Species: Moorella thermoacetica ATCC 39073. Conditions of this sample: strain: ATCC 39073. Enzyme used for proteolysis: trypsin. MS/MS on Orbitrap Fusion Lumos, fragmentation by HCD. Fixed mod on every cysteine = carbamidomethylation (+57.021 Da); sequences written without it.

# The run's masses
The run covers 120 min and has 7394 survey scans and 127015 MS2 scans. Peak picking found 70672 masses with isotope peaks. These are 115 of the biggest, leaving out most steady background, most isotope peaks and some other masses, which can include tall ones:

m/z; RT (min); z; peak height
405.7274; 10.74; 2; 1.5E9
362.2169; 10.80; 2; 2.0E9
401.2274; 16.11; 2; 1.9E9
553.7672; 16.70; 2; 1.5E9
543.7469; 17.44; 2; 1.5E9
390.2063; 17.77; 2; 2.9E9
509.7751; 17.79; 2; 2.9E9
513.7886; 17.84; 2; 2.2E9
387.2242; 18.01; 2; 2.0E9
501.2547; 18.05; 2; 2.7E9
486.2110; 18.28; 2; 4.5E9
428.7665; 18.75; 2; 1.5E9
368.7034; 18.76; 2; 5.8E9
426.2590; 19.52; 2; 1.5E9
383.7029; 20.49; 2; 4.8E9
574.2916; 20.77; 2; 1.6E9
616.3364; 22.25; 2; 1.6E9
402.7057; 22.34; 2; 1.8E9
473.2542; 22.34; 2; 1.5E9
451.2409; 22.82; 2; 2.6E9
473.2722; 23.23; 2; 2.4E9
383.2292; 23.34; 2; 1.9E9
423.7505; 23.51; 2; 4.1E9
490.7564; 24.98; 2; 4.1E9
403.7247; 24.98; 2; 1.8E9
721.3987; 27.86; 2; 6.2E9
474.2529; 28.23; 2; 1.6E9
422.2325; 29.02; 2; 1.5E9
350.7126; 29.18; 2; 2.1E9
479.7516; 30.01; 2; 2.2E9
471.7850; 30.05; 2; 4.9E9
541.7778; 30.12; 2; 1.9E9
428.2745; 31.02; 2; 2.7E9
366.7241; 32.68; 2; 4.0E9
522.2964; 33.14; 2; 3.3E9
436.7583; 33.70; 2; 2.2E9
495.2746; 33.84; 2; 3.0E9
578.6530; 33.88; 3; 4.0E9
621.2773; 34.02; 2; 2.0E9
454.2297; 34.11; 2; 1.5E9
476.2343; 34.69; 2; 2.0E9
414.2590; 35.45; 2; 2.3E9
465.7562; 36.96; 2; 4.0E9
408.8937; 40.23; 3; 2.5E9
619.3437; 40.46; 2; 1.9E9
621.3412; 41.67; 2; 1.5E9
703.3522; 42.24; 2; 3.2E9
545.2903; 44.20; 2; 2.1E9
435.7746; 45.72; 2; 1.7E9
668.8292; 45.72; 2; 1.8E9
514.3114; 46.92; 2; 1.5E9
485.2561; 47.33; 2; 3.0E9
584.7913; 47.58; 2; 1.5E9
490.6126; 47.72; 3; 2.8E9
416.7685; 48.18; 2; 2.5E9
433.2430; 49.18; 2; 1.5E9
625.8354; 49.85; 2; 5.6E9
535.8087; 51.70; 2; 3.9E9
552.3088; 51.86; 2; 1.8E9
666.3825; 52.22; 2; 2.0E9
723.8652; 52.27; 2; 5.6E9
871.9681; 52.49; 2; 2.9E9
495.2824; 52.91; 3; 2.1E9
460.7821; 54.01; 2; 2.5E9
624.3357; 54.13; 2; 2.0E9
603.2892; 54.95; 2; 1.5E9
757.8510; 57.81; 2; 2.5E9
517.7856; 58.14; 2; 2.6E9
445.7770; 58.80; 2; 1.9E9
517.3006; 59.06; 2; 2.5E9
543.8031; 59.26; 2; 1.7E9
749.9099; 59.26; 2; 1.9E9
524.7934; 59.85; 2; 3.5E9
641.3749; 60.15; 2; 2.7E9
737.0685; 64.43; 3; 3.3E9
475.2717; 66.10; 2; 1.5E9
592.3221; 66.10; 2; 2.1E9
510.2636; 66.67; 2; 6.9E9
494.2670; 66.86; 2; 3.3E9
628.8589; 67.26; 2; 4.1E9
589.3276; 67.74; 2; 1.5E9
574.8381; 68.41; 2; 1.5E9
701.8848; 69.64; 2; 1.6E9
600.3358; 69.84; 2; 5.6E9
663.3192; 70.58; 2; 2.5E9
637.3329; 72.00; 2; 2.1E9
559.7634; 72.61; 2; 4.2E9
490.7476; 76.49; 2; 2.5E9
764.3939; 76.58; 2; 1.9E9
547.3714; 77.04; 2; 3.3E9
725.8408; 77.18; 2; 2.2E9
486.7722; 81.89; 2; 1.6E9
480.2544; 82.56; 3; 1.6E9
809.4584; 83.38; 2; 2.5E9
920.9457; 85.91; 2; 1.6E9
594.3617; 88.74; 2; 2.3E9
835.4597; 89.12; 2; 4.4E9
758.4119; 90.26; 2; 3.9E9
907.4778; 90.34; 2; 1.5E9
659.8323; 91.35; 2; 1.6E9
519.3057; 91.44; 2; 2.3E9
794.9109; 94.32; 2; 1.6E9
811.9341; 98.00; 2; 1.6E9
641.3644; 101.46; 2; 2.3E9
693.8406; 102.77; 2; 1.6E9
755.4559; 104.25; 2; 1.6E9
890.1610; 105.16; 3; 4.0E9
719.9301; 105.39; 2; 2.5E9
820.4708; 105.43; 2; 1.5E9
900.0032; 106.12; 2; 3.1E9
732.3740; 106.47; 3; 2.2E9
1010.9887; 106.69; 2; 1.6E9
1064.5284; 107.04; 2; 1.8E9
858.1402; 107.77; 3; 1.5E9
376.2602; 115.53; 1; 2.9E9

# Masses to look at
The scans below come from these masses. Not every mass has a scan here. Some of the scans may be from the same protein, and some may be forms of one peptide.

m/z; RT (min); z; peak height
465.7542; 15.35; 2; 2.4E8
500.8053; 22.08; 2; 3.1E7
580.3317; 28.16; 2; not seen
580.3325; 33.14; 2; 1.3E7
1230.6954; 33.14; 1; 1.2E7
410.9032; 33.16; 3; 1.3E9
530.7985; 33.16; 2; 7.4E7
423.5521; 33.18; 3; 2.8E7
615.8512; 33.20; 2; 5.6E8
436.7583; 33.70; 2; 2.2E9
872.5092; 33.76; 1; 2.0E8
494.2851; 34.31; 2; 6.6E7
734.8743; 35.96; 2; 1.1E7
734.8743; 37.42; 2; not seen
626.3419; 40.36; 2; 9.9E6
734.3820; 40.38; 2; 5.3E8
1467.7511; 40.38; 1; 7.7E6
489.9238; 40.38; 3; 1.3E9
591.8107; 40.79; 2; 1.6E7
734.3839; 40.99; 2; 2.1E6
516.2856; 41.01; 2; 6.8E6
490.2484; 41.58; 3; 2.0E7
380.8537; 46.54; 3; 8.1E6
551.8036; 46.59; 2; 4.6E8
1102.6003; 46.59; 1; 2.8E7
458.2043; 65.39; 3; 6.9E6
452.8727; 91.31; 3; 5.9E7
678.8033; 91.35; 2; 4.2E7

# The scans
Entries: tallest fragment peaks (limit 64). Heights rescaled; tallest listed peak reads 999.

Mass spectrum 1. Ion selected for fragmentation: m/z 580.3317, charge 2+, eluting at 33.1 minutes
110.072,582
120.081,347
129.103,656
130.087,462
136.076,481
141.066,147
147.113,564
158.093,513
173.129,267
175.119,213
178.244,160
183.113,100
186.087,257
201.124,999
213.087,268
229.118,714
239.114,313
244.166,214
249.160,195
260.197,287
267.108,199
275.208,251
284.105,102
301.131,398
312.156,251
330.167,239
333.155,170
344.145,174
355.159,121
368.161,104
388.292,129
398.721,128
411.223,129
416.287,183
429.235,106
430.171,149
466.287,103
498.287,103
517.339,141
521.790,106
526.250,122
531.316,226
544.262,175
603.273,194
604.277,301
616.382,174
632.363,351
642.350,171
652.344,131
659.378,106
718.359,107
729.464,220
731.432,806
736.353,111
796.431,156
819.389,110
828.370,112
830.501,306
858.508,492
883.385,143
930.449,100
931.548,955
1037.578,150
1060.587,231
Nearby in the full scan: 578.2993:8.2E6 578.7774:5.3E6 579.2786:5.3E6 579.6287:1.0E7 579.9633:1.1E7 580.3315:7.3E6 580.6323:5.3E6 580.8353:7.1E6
Peptide: VETVVDEIKK, 0.99
Source protein: Chaperonin GroEL 1 (groEL1, Q2RL13)
Ions assigned:
m/z 147.113: y1
m/z 275.208: y2
m/z 388.292: y3
m/z 517.339: y4
m/z 632.363: y5
m/z 731.432: y6
m/z 830.501: y7
m/z 931.548: y8
m/z 1060.587: y9
m/z 229.118: b2
m/z 330.167: b3
m/z 429.235: b4
m/z 129.103: y1-H2O
m/z 130.087: y1-NH3
m/z 521.790: y9-H2O(2+)
m/z 312.156: b3-H2O
m/z 411.223: b4-H2O
m/z 201.124: a2
m/z 344.145: internal VDE

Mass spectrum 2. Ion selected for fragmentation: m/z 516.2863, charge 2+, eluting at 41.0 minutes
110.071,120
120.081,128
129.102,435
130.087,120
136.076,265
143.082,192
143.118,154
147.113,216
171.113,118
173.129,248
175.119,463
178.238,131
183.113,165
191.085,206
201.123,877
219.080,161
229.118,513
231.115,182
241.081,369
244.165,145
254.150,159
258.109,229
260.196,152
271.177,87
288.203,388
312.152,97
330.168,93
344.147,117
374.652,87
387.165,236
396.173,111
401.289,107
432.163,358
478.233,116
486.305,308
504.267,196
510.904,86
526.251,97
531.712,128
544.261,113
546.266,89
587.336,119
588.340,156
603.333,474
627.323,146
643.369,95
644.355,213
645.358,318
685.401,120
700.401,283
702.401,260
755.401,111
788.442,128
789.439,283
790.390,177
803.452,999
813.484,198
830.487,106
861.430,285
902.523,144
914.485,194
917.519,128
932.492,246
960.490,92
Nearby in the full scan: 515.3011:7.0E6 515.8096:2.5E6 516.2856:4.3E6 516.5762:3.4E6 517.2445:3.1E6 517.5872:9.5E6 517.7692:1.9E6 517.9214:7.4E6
Relative to scan 1, this peptide measures about 128.09 Da lighter. Shared peaks include that scan's b2, b3 and y1. Shifted by that mass: that scan's y3 to 260.196 (y2 here), y5 to 504.267 (y4 here), y6 to 603.333 (y5 here), y7 to 702.401 (y6 here), y8 to 803.452 (y7 here).
Peptide: VETVVDEIK, 0.99
Source protein: Chaperonin GroEL 1 (groEL1, Q2RL13)
Ions assigned:
m/z 147.113: y1
m/z 260.196: y2
m/z 504.267: y4
m/z 603.333: y5
m/z 702.401: y6
m/z 803.452: y7
m/z 932.492: y8
m/z 229.118: b2
m/z 330.168: b3
m/z 129.102: y1-H2O
m/z 130.087: y1-NH3
m/z 914.485: y8-H2O
m/z 312.152: b3-H2O
m/z 201.123: a2
m/z 344.147: internal VDE

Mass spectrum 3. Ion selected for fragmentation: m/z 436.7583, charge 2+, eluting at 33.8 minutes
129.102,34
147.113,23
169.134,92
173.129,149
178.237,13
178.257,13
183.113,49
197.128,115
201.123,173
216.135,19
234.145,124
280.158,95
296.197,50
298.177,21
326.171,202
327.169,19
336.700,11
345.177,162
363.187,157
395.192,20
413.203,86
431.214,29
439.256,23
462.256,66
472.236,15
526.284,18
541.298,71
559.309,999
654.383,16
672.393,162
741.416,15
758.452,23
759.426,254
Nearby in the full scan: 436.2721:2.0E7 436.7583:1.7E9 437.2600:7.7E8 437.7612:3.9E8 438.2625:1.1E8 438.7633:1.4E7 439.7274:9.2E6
Peptide: ISIPVESK, 0.99
Source protein: Chaperonin GroEL 1 (groEL1, Q2RL13)
Ions assigned:
m/z 147.113: y1
m/z 234.145: y2
m/z 363.187: y3
m/z 462.256: y4
m/z 559.309: y5
m/z 280.158: y5(2+)
m/z 672.393: y6
m/z 336.700: y6(2+)
m/z 759.426: y7
m/z 201.123: b2
m/z 129.102: y1-H2O
m/z 216.135: y2-H2O
m/z 345.177: y3-H2O
m/z 541.298: y5-H2O
m/z 654.383: y6-H2O
m/z 741.416: y7-H2O
m/z 183.113: b2-H2O
m/z 296.197: b3-H2O
m/z 173.129: a2
m/z 169.134: internal PV-CO
m/z 197.128: internal PV
m/z 298.177: internal SIP
m/z 326.171: internal PVE
m/z 413.203: internal PVES
m/z 439.256: internal IPVE

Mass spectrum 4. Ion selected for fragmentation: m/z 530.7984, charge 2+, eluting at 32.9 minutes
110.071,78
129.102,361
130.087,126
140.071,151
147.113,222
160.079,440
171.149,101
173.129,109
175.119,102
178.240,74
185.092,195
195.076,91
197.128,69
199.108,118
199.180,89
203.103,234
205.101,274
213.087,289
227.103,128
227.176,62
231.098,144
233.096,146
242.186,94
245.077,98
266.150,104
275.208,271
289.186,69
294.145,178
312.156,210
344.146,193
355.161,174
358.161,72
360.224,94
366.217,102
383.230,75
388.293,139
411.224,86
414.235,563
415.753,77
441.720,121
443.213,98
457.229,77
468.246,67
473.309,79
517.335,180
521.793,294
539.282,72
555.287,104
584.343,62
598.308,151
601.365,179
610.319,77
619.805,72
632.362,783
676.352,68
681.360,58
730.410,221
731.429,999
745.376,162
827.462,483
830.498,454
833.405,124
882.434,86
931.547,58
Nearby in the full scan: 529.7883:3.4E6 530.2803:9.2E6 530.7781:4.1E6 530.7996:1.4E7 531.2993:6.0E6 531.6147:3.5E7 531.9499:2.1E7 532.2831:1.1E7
Against scan 1, the neutral mass is about 99.07 Da lighter. The two peak together, so the shorter may have broken off the longer in the ion source. The peaks in common include scan 1's y1, y2, y3, y4, y5, y6, y7 and y8. Shifted by that mass: that scan's b3 to 231.098 (b2 here).
Peptide: ETVVDEIKK, 0.99
Source protein: Chaperonin GroEL 1 (groEL1, Q2RL13)
Ions assigned:
m/z 147.113: y1
m/z 275.208: y2
m/z 388.293: y3
m/z 517.335: y4
m/z 632.362: y5
m/z 731.429: y6
m/z 366.217: y6(2+)
m/z 830.498: y7
m/z 415.753: y7(2+)
m/z 931.547: y8
m/z 231.098: b2
m/z 129.102: y1-H2O
m/z 130.087: y1-NH3
m/z 213.087: b2-H2O
m/z 312.156: b3-H2O
m/z 411.224: b4-H2O
m/z 203.103: a2
m/z 521.793: precursor-H2O(2+)
m/z 242.186: internal IK
m/z 245.077: internal DE
m/z 344.146: internal VDE
m/z 358.161: internal DEI
m/z 443.213: internal VVDE
m/z 457.229: internal VDEI

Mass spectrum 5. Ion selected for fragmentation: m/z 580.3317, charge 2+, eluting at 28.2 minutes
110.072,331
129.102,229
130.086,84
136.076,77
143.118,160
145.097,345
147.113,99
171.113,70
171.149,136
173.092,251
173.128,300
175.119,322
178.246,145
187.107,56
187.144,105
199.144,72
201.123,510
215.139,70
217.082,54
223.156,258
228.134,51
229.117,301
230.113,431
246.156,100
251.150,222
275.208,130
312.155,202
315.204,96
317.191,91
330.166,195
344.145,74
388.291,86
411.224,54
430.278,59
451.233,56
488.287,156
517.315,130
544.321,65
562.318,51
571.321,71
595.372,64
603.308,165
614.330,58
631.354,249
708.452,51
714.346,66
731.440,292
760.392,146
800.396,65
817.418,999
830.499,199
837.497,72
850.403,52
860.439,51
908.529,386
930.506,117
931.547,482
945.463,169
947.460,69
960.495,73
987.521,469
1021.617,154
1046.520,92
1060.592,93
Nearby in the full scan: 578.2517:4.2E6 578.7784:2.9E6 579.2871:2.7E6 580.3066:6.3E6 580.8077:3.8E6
Same precursor as scan 1, but 5 min earlier. The peaks in common include scan 1's b2, b3, y1, y2, y3, y7, y8 and y9.
Peptide: VETVVDEIKK, 0.99
Source protein: Chaperonin GroEL 1 (groEL1, Q2RL13)
Ions assigned:
m/z 147.113: y1
m/z 275.208: y2
m/z 388.291: y3
m/z 830.499: y7
m/z 931.547: y8
m/z 1060.592: y9
m/z 229.117: b2
m/z 330.166: b3
m/z 129.102: y1-H2O
m/z 130.086: y1-NH3
m/z 312.155: b3-H2O
m/z 411.224: b4-H2O
m/z 201.123: a2
m/z 344.145: internal VDE

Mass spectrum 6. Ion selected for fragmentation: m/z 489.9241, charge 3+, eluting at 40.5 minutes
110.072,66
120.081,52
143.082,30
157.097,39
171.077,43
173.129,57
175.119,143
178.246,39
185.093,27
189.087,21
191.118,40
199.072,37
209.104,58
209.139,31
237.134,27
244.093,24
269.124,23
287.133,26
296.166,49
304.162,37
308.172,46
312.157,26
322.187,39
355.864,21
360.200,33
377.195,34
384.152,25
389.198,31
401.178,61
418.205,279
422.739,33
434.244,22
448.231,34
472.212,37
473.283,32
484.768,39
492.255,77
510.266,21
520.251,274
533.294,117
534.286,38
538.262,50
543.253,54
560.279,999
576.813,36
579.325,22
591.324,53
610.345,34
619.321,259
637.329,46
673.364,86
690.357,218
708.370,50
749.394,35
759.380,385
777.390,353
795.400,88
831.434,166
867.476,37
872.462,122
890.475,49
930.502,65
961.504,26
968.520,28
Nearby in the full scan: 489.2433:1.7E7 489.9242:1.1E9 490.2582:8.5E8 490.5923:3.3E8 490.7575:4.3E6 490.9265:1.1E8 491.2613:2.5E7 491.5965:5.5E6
Peptide: ESIAHVASIAANER, 0.99
Source protein: Chaperonin GroEL 1 (groEL1, Q2RL13)
Ions assigned:
m/z 175.119: y1
m/z 304.162: y2
m/z 418.205: y3
m/z 560.279: y5
m/z 673.364: y6
m/z 831.434: y8
m/z 930.502: y9
m/z 534.286: y10(2+)
m/z 538.262: b5
m/z 637.329: b6
m/z 708.370: b7
m/z 795.400: b8
m/z 287.133: y2-NH3
m/z 401.178: y3-NH3
m/z 472.212: y4-NH3
m/z 543.253: y5-NH3
m/z 199.072: b2-H2O
m/z 312.157: b3-H2O
m/z 520.251: b5-H2O
m/z 619.321: b6-H2O
m/z 690.357: b7-H2O
m/z 777.390: b8-H2O
m/z 389.198: b8-H2O(2+)
m/z 890.475: b9-H2O
m/z 961.504: b10-H2O
m/z 189.087: a2
m/z 510.266: a5
m/z 143.082: internal AA
m/z 209.104: internal AH
m/z 209.139: internal HV-CO
m/z 237.134: internal HV
m/z 244.093: internal NE
m/z 308.172: internal AHV
m/z 322.187: internal IAH
m/z 110.072: immonium H

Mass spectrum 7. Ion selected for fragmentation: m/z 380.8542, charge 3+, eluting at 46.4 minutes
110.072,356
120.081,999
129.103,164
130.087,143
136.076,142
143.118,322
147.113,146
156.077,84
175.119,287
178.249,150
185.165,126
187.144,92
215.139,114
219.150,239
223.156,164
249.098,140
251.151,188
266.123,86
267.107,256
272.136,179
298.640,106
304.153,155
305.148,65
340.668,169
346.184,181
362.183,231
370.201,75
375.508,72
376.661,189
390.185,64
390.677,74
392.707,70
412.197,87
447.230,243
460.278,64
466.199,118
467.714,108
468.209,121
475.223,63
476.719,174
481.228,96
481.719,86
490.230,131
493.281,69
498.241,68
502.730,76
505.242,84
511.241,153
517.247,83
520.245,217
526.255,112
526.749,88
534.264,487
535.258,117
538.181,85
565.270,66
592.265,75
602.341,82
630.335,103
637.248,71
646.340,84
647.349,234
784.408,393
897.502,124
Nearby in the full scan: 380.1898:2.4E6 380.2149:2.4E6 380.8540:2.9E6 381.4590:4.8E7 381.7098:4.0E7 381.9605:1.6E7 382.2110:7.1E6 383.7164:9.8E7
Peptide: no peptide assigned

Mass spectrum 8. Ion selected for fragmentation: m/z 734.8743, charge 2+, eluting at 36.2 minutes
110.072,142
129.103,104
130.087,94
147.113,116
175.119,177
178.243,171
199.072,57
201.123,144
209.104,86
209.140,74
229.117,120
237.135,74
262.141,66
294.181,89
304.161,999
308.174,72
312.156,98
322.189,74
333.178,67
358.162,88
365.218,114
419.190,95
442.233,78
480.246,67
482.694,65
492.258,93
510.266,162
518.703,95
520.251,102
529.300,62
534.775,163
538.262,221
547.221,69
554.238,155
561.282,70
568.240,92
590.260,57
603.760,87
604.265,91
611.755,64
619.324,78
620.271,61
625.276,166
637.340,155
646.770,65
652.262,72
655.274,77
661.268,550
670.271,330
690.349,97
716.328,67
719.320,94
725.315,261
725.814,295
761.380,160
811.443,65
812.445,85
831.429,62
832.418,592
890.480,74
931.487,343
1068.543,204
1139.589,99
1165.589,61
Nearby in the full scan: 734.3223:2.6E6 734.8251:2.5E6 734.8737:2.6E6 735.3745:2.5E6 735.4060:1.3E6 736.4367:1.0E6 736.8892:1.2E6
Relative to scan 6, this peptide measures about 0.98 Da heavier. Recurring here: scan 6's b5, b6, y1 and y2. Moved by the same mass, divided by the ion's charge: scan 6's y3 to 419.190, y8 to 832.418, y9 to 931.487, y10(2+) to 534.775.
Peptide: ESIAHVASIAAN(deam)ER, 0.99
Source protein: Chaperonin GroEL 1 (groEL1, Q2RL13)
Ions assigned:
m/z 175.119: y1
m/z 304.161: y2
m/z 419.190: y3
m/z 761.380: y7
m/z 832.418: y8
m/z 931.487: y9
m/z 1068.543: y10
m/z 534.775: y10(2+)
m/z 1139.589: y11
m/z 538.262: b5
m/z 637.340: b6
m/z 1165.589: b12
m/z 199.072: b2-H2O
m/z 312.156: b3-H2O
m/z 520.251: b5-H2O
m/z 619.324: b6-H2O
m/z 890.480: b9-H2O
m/z 510.266: a5
m/z 201.123: internal SI
m/z 209.104: internal AH
m/z 209.140: internal HV-CO
m/z 237.135: internal HV
m/z 308.174: internal AHV
m/z 322.189: internal IAH
m/z 110.072: immonium H

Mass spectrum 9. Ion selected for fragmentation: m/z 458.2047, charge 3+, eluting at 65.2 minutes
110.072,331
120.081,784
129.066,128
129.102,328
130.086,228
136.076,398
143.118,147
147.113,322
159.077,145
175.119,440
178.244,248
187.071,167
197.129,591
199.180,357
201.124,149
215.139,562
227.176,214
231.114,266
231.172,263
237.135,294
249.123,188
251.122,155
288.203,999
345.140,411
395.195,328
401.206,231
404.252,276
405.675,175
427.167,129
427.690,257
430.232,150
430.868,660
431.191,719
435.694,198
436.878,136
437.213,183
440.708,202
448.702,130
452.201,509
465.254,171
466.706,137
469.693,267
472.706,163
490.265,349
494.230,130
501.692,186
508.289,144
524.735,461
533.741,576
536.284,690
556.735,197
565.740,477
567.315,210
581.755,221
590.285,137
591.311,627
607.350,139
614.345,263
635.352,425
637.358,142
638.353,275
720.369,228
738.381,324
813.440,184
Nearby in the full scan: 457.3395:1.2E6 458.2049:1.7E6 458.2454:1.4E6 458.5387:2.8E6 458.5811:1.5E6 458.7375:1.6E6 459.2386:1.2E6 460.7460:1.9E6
Peptide: EIGELIADAM(ox)EK + a calcium ion in place of two protons (+37.947 Da) (site open), 0.30
Source protein: Chaperonin GroEL 1 (groEL1, Q2RL13), if the peptide is right
Ions assigned:
m/z 147.113: y1
m/z 494.230: y4
m/z 472.706: y8(2+)
m/z 565.740: y10(2+)
m/z 129.102: y1-H2O
m/z 130.086: y1-NH3
m/z 430.232: y4-CH4SO
m/z 440.708: y8-CH4SO(2+)
m/z 533.741: y10-CH4SO(2+)
m/z 556.735: y10-H2O(2+)
m/z 637.358: b6-H2O
m/z 215.139: a2
m/z 452.201: precursor-H2O(3+)

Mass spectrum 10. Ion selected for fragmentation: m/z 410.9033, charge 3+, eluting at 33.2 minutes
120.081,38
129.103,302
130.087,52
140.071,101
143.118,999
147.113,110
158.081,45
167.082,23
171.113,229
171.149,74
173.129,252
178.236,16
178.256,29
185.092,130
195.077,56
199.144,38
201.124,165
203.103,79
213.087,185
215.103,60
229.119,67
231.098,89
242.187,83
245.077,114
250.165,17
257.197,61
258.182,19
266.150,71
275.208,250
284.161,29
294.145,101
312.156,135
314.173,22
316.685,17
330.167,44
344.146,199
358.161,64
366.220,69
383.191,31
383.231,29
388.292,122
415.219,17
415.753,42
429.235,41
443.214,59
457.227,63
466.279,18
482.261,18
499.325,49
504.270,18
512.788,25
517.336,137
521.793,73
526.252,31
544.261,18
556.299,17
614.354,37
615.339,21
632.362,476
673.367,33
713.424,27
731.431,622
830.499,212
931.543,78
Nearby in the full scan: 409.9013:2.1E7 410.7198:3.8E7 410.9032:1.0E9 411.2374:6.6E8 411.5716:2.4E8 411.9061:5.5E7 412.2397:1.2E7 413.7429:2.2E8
Compared with scan 1, the neutral mass is about 71.04 Da heavier. The two peak together, so the shorter may have broken off the longer in the ion source. Shared peaks include that scan's y1, y2, y3, y4, y5, y6, y7 and y8.
Peptide: AVETVVDEIKK, 0.99
Source protein: Chaperonin GroEL 1 (groEL1, Q2RL13)
Ions assigned:
m/z 147.113: y1
m/z 275.208: y2
m/z 388.292: y3
m/z 517.336: y4
m/z 632.362: y5
m/z 316.685: y5(2+)
m/z 731.431: y6
m/z 366.220: y6(2+)
m/z 830.499: y7
m/z 415.753: y7(2+)
m/z 931.543: y8
m/z 466.279: y8(2+)
m/z 171.113: b2
m/z 129.103: y1-H2O
m/z 130.087: y1-NH3
m/z 257.197: y2-H2O
m/z 258.182: y2-NH3
m/z 499.325: y4-H2O
m/z 250.165: y4-H2O(2+)
m/z 614.354: y5-H2O
m/z 615.339: y5-NH3
m/z 713.424: y6-H2O
m/z 521.793: y9-H2O(2+)
m/z 383.191: b4-H2O
m/z 482.261: b5-H2O
m/z 143.118: a2
m/z 171.149: internal VV-CO
m/z 173.129: internal TV-CO
m/z 199.144: internal VV
m/z 201.124: internal TV
m/z 203.103: internal ET-CO
m/z 213.087: internal ET-H2O
m/z 215.103: internal VD
m/z 229.119: internal VE
m/z 231.098: internal ET
m/z 242.187: internal IK
m/z 245.077: internal DE
m/z 312.156: internal VET-H2O
m/z 314.173: internal VVD
m/z 330.167: internal VET
m/z 344.146: internal VDE
m/z 358.161: internal DEI
m/z 415.219: internal TVVD
m/z 429.235: internal VETV
m/z 443.214: internal VVDE
m/z 457.227: internal VDEI

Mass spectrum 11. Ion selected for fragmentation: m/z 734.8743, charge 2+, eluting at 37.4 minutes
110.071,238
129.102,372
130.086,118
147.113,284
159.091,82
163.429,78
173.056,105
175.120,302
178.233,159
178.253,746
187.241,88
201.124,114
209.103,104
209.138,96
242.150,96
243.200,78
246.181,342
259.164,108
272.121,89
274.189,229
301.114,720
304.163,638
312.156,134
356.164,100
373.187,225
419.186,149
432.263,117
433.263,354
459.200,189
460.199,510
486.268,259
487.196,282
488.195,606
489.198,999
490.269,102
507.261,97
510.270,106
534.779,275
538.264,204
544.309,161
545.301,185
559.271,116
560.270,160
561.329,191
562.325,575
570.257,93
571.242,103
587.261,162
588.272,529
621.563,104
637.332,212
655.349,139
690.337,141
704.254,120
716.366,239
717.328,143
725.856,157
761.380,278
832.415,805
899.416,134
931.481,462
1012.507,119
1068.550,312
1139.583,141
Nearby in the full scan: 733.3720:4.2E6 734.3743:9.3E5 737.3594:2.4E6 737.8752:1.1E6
Same precursor as scan 8. Shared peaks include that scan's y2, y3, y7, y8, y9, y10, y10(2+) and y11.
Peptide: ESIAHVASIAAN(deam)ER, 0.98
Source protein: Chaperonin GroEL 1 (groEL1, Q2RL13)
Ions assigned:
m/z 175.120: y1
m/z 304.163: y2
m/z 419.186: y3
m/z 761.380: y7
m/z 832.415: y8
m/z 931.481: y9
m/z 1068.550: y10
m/z 534.779: y10(2+)
m/z 1139.583: y11
m/z 538.264: b5
m/z 637.332: b6
m/z 490.269: b10(2+)
m/z 312.156: b3-H2O
m/z 510.270: a5
m/z 725.856: precursor-H2O(2+)
m/z 110.071: immonium H

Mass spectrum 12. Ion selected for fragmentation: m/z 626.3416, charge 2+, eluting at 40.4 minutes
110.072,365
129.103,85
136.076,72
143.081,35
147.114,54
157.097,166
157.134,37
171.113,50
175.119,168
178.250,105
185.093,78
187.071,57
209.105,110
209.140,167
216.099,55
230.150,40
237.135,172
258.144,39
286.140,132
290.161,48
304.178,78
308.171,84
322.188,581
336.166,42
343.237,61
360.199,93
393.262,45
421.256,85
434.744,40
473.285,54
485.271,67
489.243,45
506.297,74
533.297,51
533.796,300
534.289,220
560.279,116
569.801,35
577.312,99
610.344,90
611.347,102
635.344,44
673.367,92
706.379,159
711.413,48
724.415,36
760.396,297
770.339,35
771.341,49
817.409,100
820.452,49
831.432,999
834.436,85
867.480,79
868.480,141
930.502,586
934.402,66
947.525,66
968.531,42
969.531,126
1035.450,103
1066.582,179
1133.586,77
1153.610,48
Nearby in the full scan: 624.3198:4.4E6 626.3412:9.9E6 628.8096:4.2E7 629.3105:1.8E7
Against scan 6, the neutral mass is about 216.08 Da lighter. The two peak together, so the shorter may have broken off the longer in the ion source. The peaks in common include that scan's y1, y5, y6, y8, y9 and y10(2+). Moved by the same mass: that scan's b5 to 322.188 (b3 here), b6 to 421.256 (b4 here).
Peptide: IAHVASIAANER, 0.99
Source protein: Chaperonin GroEL 1 (groEL1, Q2RL13)
Ions assigned:
m/z 175.119: y1
m/z 489.243: y4
m/z 560.279: y5
m/z 673.367: y6
m/z 760.396: y7
m/z 831.432: y8
m/z 930.502: y9
m/z 534.289: y10(2+)
m/z 569.801: y11(2+)
m/z 322.188: b3
m/z 421.256: b4
m/z 304.178: b3-H2O
m/z 157.134: a2
m/z 393.262: a4
m/z 143.081: internal AA
m/z 171.113: internal VA
m/z 209.105: internal AH
m/z 209.140: internal HV-CO
m/z 237.135: internal HV
m/z 258.144: internal VAS
m/z 308.171: internal AHV
m/z 110.072: immonium H

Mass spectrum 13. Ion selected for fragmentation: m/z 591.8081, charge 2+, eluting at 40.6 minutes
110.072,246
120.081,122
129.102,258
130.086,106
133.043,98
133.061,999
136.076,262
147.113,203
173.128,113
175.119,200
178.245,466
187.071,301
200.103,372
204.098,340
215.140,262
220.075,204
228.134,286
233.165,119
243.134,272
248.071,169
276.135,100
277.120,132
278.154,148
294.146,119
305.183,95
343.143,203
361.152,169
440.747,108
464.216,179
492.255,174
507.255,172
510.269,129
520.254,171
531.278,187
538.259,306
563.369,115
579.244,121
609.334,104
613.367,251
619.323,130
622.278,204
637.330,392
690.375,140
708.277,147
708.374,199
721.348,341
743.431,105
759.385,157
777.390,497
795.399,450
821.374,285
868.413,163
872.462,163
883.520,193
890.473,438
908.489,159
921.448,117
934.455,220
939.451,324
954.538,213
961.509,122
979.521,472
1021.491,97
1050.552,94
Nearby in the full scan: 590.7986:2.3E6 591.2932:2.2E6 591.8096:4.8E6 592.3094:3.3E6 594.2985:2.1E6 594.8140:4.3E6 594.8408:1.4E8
Against scan 6, the neutral mass is about 285.15 Da lighter. Recurring here: scan 6's b5, b6, b7 and b8. Moved by the same mass: that scan's y3 to 133.061 (y1 here).
Peptide: ESIAHVASIAAN, 0.98
Source protein: Chaperonin GroEL 1 (groEL1, Q2RL13)
Ions assigned:
m/z 133.061: y1
m/z 204.098: y2
m/z 538.259: b5
m/z 637.330: b6
m/z 708.374: b7
m/z 795.399: b8
m/z 908.489: b9
m/z 979.521: b10
m/z 1050.552: b11
m/z 187.071: y2-NH3
m/z 520.254: b5-H2O
m/z 619.323: b6-H2O
m/z 777.390: b8-H2O
m/z 890.473: b9-H2O
m/z 961.509: b10-H2O
m/z 510.269: a5
m/z 609.334: a6
m/z 110.072: immonium H

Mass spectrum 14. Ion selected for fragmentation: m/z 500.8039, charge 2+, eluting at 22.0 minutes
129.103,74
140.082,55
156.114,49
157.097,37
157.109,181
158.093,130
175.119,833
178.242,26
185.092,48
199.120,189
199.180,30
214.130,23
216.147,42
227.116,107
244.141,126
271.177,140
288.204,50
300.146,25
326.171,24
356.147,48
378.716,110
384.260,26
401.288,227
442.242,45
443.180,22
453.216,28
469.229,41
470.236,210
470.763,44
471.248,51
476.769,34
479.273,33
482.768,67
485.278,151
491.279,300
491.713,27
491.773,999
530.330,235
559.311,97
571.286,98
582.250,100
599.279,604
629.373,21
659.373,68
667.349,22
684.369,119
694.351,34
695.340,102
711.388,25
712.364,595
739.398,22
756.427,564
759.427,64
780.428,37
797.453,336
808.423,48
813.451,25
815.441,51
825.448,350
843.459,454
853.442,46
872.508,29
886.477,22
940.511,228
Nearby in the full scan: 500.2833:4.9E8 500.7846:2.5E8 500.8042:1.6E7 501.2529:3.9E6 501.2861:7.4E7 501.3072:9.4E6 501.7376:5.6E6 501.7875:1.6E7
Peptide: no confident match
A peptide near this m/z would explain some peaks: RSPEELIR/2 at m/z 500.28, with y1 175.119, b2 244.141, y2 288.204, y3 401.288, b4 470.236, y4 530.330, b5 599.279, y5 659.373, b6 712.364, y6 756.427, b7 825.448, y7 843.459

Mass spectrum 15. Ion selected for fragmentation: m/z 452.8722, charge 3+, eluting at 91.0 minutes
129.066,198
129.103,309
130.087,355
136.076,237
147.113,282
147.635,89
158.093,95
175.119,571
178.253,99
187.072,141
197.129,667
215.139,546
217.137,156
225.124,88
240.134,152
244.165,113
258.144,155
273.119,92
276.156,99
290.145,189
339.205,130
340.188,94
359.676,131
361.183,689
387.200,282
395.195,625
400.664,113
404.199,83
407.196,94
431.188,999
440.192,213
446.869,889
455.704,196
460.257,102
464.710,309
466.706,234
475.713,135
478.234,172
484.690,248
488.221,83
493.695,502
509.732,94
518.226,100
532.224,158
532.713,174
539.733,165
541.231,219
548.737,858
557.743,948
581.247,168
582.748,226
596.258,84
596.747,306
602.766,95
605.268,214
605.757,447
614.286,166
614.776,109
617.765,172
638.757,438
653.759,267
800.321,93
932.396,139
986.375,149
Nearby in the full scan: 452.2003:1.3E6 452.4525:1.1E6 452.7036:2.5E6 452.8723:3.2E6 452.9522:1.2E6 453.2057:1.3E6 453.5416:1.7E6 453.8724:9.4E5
Peptide: EIGELIADAMEK + a calcium ion in place of two protons (+37.947 Da) (site open), 0.90
Source protein: Chaperonin GroEL 1 (groEL1, Q2RL13)
Ions assigned:
m/z 147.113: y1
m/z 276.156: y2
m/z 407.196: y3
m/z 478.234: y4
m/z 557.743: y10(2+)
m/z 614.286: y11(2+)
m/z 129.103: y1-H2O
m/z 130.087: y1-NH3
m/z 258.144: y2-H2O
m/z 548.737: y10-H2O(2+)
m/z 225.124: b2-H2O
m/z 215.139: a2
m/z 446.869: precursor-H2O(3+)

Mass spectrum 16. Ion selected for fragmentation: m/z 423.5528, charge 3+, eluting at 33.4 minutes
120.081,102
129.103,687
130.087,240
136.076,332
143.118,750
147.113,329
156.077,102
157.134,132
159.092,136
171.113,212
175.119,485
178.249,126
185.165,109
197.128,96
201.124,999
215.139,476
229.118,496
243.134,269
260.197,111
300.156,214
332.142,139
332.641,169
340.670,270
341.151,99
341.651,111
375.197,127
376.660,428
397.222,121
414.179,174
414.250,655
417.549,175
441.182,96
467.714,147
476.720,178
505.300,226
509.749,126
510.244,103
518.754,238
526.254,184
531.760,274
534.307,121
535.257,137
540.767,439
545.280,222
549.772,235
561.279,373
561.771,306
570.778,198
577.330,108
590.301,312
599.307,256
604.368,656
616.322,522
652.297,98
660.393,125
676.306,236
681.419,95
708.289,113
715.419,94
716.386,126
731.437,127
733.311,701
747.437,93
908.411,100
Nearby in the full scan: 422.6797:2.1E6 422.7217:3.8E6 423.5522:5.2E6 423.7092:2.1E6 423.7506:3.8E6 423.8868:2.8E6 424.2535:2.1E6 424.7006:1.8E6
Peptide: AVETVVDEIKK, carrying a calcium ion in place of two protons (+37.947 Da) at an undetermined site, 0.30
Source protein: Chaperonin GroEL 1 (groEL1, Q2RL13), if the peptide is right
Ions assigned:
m/z 147.113: y1
m/z 549.772: y9(2+)
m/z 599.307: y10(2+)
m/z 171.113: b2
m/z 300.156: b3
m/z 561.771: b10(2+)
m/z 129.103: y1-H2O
m/z 130.087: y1-NH3
m/z 652.297: y5-H2O
m/z 540.767: y9-H2O(2+)
m/z 590.301: y10-H2O(2+)
m/z 143.118: a2
m/z 417.549: precursor-H2O(3+)

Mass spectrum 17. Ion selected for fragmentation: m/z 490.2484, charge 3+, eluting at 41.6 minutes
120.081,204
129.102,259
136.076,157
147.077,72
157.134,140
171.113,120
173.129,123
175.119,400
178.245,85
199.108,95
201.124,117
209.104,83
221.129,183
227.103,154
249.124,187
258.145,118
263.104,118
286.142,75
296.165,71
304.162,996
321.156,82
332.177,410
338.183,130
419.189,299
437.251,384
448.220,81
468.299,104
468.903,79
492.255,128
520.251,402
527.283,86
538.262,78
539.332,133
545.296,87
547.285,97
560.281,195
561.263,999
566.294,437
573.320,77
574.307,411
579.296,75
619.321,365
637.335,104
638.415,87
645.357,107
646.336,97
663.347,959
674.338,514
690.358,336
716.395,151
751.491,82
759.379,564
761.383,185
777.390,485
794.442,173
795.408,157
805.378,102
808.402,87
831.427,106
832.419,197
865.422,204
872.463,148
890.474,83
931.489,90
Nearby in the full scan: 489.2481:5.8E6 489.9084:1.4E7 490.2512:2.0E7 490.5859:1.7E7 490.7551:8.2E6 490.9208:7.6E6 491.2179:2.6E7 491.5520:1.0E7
The same neutral mass as scan 8, in a different charge state, but 5 min later. Recurring here: scan 8's b5, b6, y1, y2, y3, y7, y8 and y9.
Peptide: ESIAHVASIAAN(deam)ER, 0.90
Source protein: Chaperonin GroEL 1 (groEL1, Q2RL13)
Ions assigned:
m/z 175.119: y1
m/z 304.162: y2
m/z 419.189: y3
m/z 561.263: y5
m/z 674.338: y6
m/z 761.383: y7
m/z 832.419: y8
m/z 931.489: y9
m/z 538.262: b5
m/z 637.335: b6
m/z 795.408: b8
m/z 520.251: b5-H2O
m/z 619.321: b6-H2O
m/z 690.358: b7-H2O
m/z 777.390: b8-H2O
m/z 890.474: b9-H2O
m/z 171.113: internal VA
m/z 173.129: internal SI-CO
m/z 201.124: internal SI
m/z 209.104: internal AH
m/z 258.145: internal VAS

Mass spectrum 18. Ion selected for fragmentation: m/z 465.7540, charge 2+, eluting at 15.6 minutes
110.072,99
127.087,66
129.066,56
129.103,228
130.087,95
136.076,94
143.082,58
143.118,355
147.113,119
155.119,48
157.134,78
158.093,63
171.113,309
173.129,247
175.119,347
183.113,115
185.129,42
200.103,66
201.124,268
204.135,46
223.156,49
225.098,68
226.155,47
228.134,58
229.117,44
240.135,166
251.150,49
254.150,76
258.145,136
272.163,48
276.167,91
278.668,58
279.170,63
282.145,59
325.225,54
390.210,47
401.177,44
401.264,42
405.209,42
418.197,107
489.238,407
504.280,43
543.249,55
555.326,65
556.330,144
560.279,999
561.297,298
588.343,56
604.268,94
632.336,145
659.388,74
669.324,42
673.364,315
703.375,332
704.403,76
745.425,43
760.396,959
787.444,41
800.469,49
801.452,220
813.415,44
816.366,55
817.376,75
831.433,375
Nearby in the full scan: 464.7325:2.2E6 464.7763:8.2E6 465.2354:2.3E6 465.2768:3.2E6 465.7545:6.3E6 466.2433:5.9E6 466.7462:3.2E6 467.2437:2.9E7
Against scan 12, this peptide measures about 321.18 Da lighter. Shared peaks include that scan's y1, y4, y5, y6, y7 and y8.
Peptide: VASIAANER, 0.99
Source protein: Chaperonin GroEL 1 (groEL1, Q2RL13)
Ions assigned:
m/z 175.119: y1
m/z 489.238: y4
m/z 560.279: y5
m/z 673.364: y6
m/z 760.396: y7
m/z 831.433: y8
m/z 171.113: b2
m/z 258.145: b3
m/z 158.093: y1-NH3
m/z 401.177: y3-NH3
m/z 543.249: y5-NH3
m/z 813.415: y8-H2O
m/z 240.135: b3-H2O
m/z 143.118: a2
m/z 143.082: internal AA
m/z 157.134: internal IA-CO
m/z 173.129: internal SI-CO
m/z 183.113: internal SI-H2O
m/z 185.129: internal IA
m/z 201.124: internal SI
m/z 254.150: internal ASI-H2O
m/z 272.163: internal ASI

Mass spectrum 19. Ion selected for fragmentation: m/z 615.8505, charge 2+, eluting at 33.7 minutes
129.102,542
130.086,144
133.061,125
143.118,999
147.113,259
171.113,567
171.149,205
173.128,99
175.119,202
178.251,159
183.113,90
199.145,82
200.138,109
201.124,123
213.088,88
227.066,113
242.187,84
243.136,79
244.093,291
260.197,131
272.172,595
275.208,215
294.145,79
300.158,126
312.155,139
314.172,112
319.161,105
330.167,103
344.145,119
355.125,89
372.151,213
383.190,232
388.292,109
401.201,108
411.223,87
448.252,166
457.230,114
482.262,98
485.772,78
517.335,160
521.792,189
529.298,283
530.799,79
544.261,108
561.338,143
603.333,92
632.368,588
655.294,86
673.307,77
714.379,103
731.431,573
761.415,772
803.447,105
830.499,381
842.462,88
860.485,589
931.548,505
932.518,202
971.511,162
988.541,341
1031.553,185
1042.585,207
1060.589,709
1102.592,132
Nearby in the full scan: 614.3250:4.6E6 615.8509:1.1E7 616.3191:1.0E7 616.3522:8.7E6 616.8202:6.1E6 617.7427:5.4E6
Same neutral mass as scan 10, in a different charge state and at about the same time. The peaks in common include that scan's y1, y2, y3, y4, y5, y6, y7 and y8.
Peptide: AVETVVDEIKK, 0.99
Source protein: Chaperonin GroEL 1 (groEL1, Q2RL13)
Ions assigned:
m/z 147.113: y1
m/z 275.208: y2
m/z 388.292: y3
m/z 517.335: y4
m/z 632.368: y5
m/z 731.431: y6
m/z 830.499: y7
m/z 931.548: y8
m/z 1060.589: y9
m/z 530.799: y9(2+)
m/z 171.113: b2
m/z 300.158: b3
m/z 401.201: b4
m/z 129.102: y1-H2O
m/z 130.086: y1-NH3
m/z 1042.585: y9-H2O
m/z 521.792: y9-H2O(2+)
m/z 383.190: b4-H2O
m/z 482.262: b5-H2O
m/z 143.118: a2
m/z 171.149: internal VV-CO
m/z 173.128: internal TV-CO
m/z 183.113: internal TV-H2O
m/z 199.145: internal VV
m/z 201.124: internal TV
m/z 242.187: internal IK
m/z 243.136: internal EI
m/z 312.155: internal VET-H2O
m/z 314.172: internal VVD
m/z 330.167: internal VET
m/z 344.145: internal VDE
m/z 457.230: internal VDEI
Another precursor seems to contribute: DQQVEALTTAR/2 at m/z 616.32, with y1 175.119, b2 244.093, b3 372.151, y4 448.252, y5 561.338, y7 761.415, y8 860.485, y9 988.541

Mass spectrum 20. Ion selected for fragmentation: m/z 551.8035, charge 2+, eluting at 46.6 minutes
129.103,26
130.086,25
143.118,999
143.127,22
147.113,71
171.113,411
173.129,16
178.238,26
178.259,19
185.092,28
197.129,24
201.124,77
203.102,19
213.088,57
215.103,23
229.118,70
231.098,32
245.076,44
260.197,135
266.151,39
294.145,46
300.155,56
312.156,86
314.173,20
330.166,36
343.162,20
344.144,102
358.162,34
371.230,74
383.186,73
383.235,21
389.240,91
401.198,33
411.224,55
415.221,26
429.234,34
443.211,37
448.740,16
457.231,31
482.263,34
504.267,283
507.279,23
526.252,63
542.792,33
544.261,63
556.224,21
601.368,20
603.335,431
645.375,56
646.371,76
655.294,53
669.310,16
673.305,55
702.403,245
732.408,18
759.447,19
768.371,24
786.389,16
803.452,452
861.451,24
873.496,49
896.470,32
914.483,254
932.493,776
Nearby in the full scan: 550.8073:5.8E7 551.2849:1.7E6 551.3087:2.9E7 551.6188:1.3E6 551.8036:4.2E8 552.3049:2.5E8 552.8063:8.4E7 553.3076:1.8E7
Compared with scan 2, this peptide measures about 71.03 Da heavier. The peaks in common include that scan's y1, y2, y4, y5, y6, y7 and y8. Shifted by that mass: that scan's b2 to 300.155 (b3 here).
Peptide: AVETVVDEIK, 0.99
Source protein: Chaperonin GroEL 1 (groEL1, Q2RL13)
Ions assigned:
m/z 147.113: y1
m/z 260.197: y2
m/z 389.240: y3
m/z 504.267: y4
m/z 603.335: y5
m/z 702.403: y6
m/z 803.452: y7
m/z 932.493: y8
m/z 171.113: b2
m/z 300.155: b3
m/z 129.103: y1-H2O
m/z 130.086: y1-NH3
m/z 371.230: y3-H2O
m/z 914.483: y8-H2O
m/z 507.279: y9-H2O(2+)
m/z 482.263: b5-H2O
m/z 143.118: a2
m/z 542.792: precursor-H2O(2+)
m/z 173.129: internal TV-CO
m/z 201.124: internal TV
m/z 203.102: internal ET-CO
m/z 213.088: internal ET-H2O
m/z 215.103: internal VD
m/z 229.118: internal VE
m/z 231.098: internal ET
m/z 245.076: internal DE
m/z 312.156: internal VET-H2O
m/z 314.173: internal VVD
m/z 330.166: internal VET
m/z 344.144: internal VDE
m/z 358.162: internal DEI
m/z 415.221: internal TVVD
m/z 429.234: internal VETV
m/z 443.211: internal VVDE
m/z 457.231: internal VDEI

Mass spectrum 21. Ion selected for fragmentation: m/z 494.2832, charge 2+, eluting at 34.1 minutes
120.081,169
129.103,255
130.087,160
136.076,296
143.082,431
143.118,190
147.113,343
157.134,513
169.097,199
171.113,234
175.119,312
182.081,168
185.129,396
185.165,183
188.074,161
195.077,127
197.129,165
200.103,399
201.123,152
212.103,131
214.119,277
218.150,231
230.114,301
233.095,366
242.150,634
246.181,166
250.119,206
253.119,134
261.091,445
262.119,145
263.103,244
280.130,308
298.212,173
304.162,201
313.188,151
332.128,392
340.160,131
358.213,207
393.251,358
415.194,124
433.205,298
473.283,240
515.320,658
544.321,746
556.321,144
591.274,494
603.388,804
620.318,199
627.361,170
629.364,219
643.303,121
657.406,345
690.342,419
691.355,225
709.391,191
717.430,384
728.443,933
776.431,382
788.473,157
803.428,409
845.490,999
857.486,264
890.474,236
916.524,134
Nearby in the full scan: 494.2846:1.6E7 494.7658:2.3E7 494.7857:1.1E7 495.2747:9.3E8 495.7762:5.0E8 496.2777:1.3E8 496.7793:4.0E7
Peptide: AAGANPIFVK, 0.99
Source protein: Chaperonin GroEL 1 (groEL1, Q2RL13)
Ions assigned:
m/z 147.113: y1
m/z 246.181: y2
m/z 393.251: y3
m/z 603.388: y5
m/z 717.430: y6
m/z 788.473: y7
m/z 845.490: y8
m/z 916.524: y9
m/z 143.082: b2
m/z 200.103: b3
m/z 129.103: y1-H2O
m/z 130.087: y1-NH3
m/z 340.160: internal GANP
m/z 358.213: internal PIF
m/z 120.081: immonium F

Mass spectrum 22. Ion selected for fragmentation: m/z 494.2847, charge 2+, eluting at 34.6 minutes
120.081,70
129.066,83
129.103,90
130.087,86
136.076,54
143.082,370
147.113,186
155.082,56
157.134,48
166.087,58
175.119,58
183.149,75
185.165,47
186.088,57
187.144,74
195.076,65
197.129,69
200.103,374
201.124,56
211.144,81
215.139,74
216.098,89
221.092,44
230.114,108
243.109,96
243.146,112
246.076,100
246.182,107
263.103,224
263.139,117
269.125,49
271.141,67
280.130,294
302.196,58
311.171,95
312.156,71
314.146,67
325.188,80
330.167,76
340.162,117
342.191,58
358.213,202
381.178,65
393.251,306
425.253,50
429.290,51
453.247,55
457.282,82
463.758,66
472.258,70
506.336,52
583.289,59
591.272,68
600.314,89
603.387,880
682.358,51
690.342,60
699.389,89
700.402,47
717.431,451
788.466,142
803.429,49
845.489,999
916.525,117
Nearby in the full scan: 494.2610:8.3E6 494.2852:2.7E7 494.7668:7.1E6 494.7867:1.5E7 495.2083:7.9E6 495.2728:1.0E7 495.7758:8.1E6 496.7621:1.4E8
Same precursor as scan 21 and at about the same time. Shared peaks include scan 21's y1, y2, y3, y5, y6, y7, y8 and y9.
Peptide: AAGANPIFVK, 0.99
Source protein: Chaperonin GroEL 1 (groEL1, Q2RL13)
Ions assigned:
m/z 147.113: y1
m/z 246.182: y2
m/z 393.251: y3
m/z 506.336: y4
m/z 603.387: y5
m/z 302.196: y5(2+)
m/z 717.431: y6
m/z 788.466: y7
m/z 845.489: y8
m/z 916.525: y9
m/z 143.082: b2
m/z 200.103: b3
m/z 271.141: b4
m/z 129.103: y1-H2O
m/z 130.087: y1-NH3
m/z 700.402: y6-NH3
m/z 243.146: a4
m/z 129.066: internal AG
m/z 183.149: internal PI-CO
m/z 186.088: internal AN
m/z 211.144: internal PI
m/z 243.109: internal GAN
m/z 314.146: internal AGAN
m/z 325.188: internal NPI
m/z 340.162: internal GANP
m/z 358.213: internal PIF
m/z 457.282: internal PIFV
m/z 472.258: internal NPIF
m/z 120.081: immonium F

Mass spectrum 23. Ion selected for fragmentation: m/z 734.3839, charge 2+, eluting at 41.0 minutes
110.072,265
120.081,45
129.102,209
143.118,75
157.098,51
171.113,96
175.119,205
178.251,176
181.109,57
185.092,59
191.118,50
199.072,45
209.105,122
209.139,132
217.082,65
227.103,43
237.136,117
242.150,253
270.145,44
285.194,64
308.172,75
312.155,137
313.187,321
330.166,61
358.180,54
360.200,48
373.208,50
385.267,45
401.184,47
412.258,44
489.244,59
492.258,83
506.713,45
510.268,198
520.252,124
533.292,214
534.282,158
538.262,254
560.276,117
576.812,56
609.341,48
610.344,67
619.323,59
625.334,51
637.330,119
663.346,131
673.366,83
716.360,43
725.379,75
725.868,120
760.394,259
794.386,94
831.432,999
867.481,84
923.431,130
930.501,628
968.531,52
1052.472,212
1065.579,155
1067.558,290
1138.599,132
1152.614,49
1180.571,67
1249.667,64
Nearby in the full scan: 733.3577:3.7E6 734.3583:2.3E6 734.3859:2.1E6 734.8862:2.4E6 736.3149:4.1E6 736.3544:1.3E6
The same neutral mass as scan 6, at another charge and at about the same time. Recurring here: that scan's b5, b6, y1, y5, y6, y8, y9 and y10(2+).
Peptide: ESIAHVASIAANER, 0.99
Source protein: Chaperonin GroEL 1 (groEL1, Q2RL13)
Ions assigned:
m/z 175.119: y1
m/z 489.244: y4
m/z 560.276: y5
m/z 673.366: y6
m/z 760.394: y7
m/z 831.432: y8
m/z 930.501: y9
m/z 1067.558: y10
m/z 534.282: y10(2+)
m/z 1138.599: y11
m/z 217.082: b2
m/z 330.166: b3
m/z 538.262: b5
m/z 637.330: b6
m/z 199.072: b2-H2O
m/z 312.155: b3-H2O
m/z 520.252: b5-H2O
m/z 619.323: b6-H2O
m/z 510.268: a5
m/z 725.379: precursor-H2O(2+)
m/z 725.868: precursor-NH3(2+)
m/z 143.118: internal VA-CO
m/z 171.113: internal VA
m/z 181.109: internal AH-CO
m/z 209.105: internal AH
m/z 209.139: internal HV-CO
m/z 237.136: internal HV
m/z 308.172: internal AHV
m/z 110.072: immonium H

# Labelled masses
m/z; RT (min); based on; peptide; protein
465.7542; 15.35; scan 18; VASIAANER; groEL1
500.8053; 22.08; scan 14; unknown; -
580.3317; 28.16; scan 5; VETVVDEIKK; groEL1
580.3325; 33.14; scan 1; VETVVDEIKK; groEL1
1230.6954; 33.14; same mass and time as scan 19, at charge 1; AVETVVDEIKK; groEL1
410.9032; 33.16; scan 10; AVETVVDEIKK; groEL1
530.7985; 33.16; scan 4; ETVVDEIKK; groEL1
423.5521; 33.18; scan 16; AVETVVDEIKK with a calcium ion in place of two protons (+37.947 Da); the site is not settled (only a guess); groEL1, if the peptide is right
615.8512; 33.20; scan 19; AVETVVDEIKK; groEL1
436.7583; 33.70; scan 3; ISIPVESK; groEL1
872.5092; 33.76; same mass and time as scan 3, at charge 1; ISIPVESK; groEL1
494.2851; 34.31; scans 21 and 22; AAGANPIFVK; groEL1
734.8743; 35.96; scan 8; ESIAHVASIAAN(deam)ER; groEL1
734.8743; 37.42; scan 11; ESIAHVASIAAN(deam)ER; groEL1
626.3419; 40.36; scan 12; IAHVASIAANER; groEL1
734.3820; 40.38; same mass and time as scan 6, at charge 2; ESIAHVASIAANER; groEL1
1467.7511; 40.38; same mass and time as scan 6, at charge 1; ESIAHVASIAANER; groEL1
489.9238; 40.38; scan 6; ESIAHVASIAANER; groEL1
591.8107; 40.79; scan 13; ESIAHVASIAAN; groEL1
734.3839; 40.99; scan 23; ESIAHVASIAANER; groEL1
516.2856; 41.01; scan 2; VETVVDEIK; groEL1
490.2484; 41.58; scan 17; ESIAHVASIAAN(deam)ER; groEL1
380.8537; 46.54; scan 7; unknown; -
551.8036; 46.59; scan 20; AVETVVDEIK; groEL1
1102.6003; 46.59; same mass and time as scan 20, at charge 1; AVETVVDEIK; groEL1
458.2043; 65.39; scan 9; EIGELIADAM(ox)EK with a calcium ion in place of two protons (+37.947 Da) (unlocalised) (only a guess); groEL1, if the peptide is right
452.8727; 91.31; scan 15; EIGELIADAMEK, carrying a calcium ion in place of two protons (+37.947 Da) at an undetermined site; groEL1
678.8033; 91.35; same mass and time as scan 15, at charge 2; EIGELIADAMEK plus a calcium ion in place of two protons (+37.947 Da), site not determined; groEL1

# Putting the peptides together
- Scans 1, 2, 3, 4, 5, 6, 8, 10, 11, 12, 13, 15, 17, 18, 19, 20, 21, 22 and 23: 12 peptides of Chaperonin GroEL 1 (groEL1, Q2RL13). These scans cover residues 108-117 and 123-167 of its 539 residues. Scans 9 and 16 may belong here too.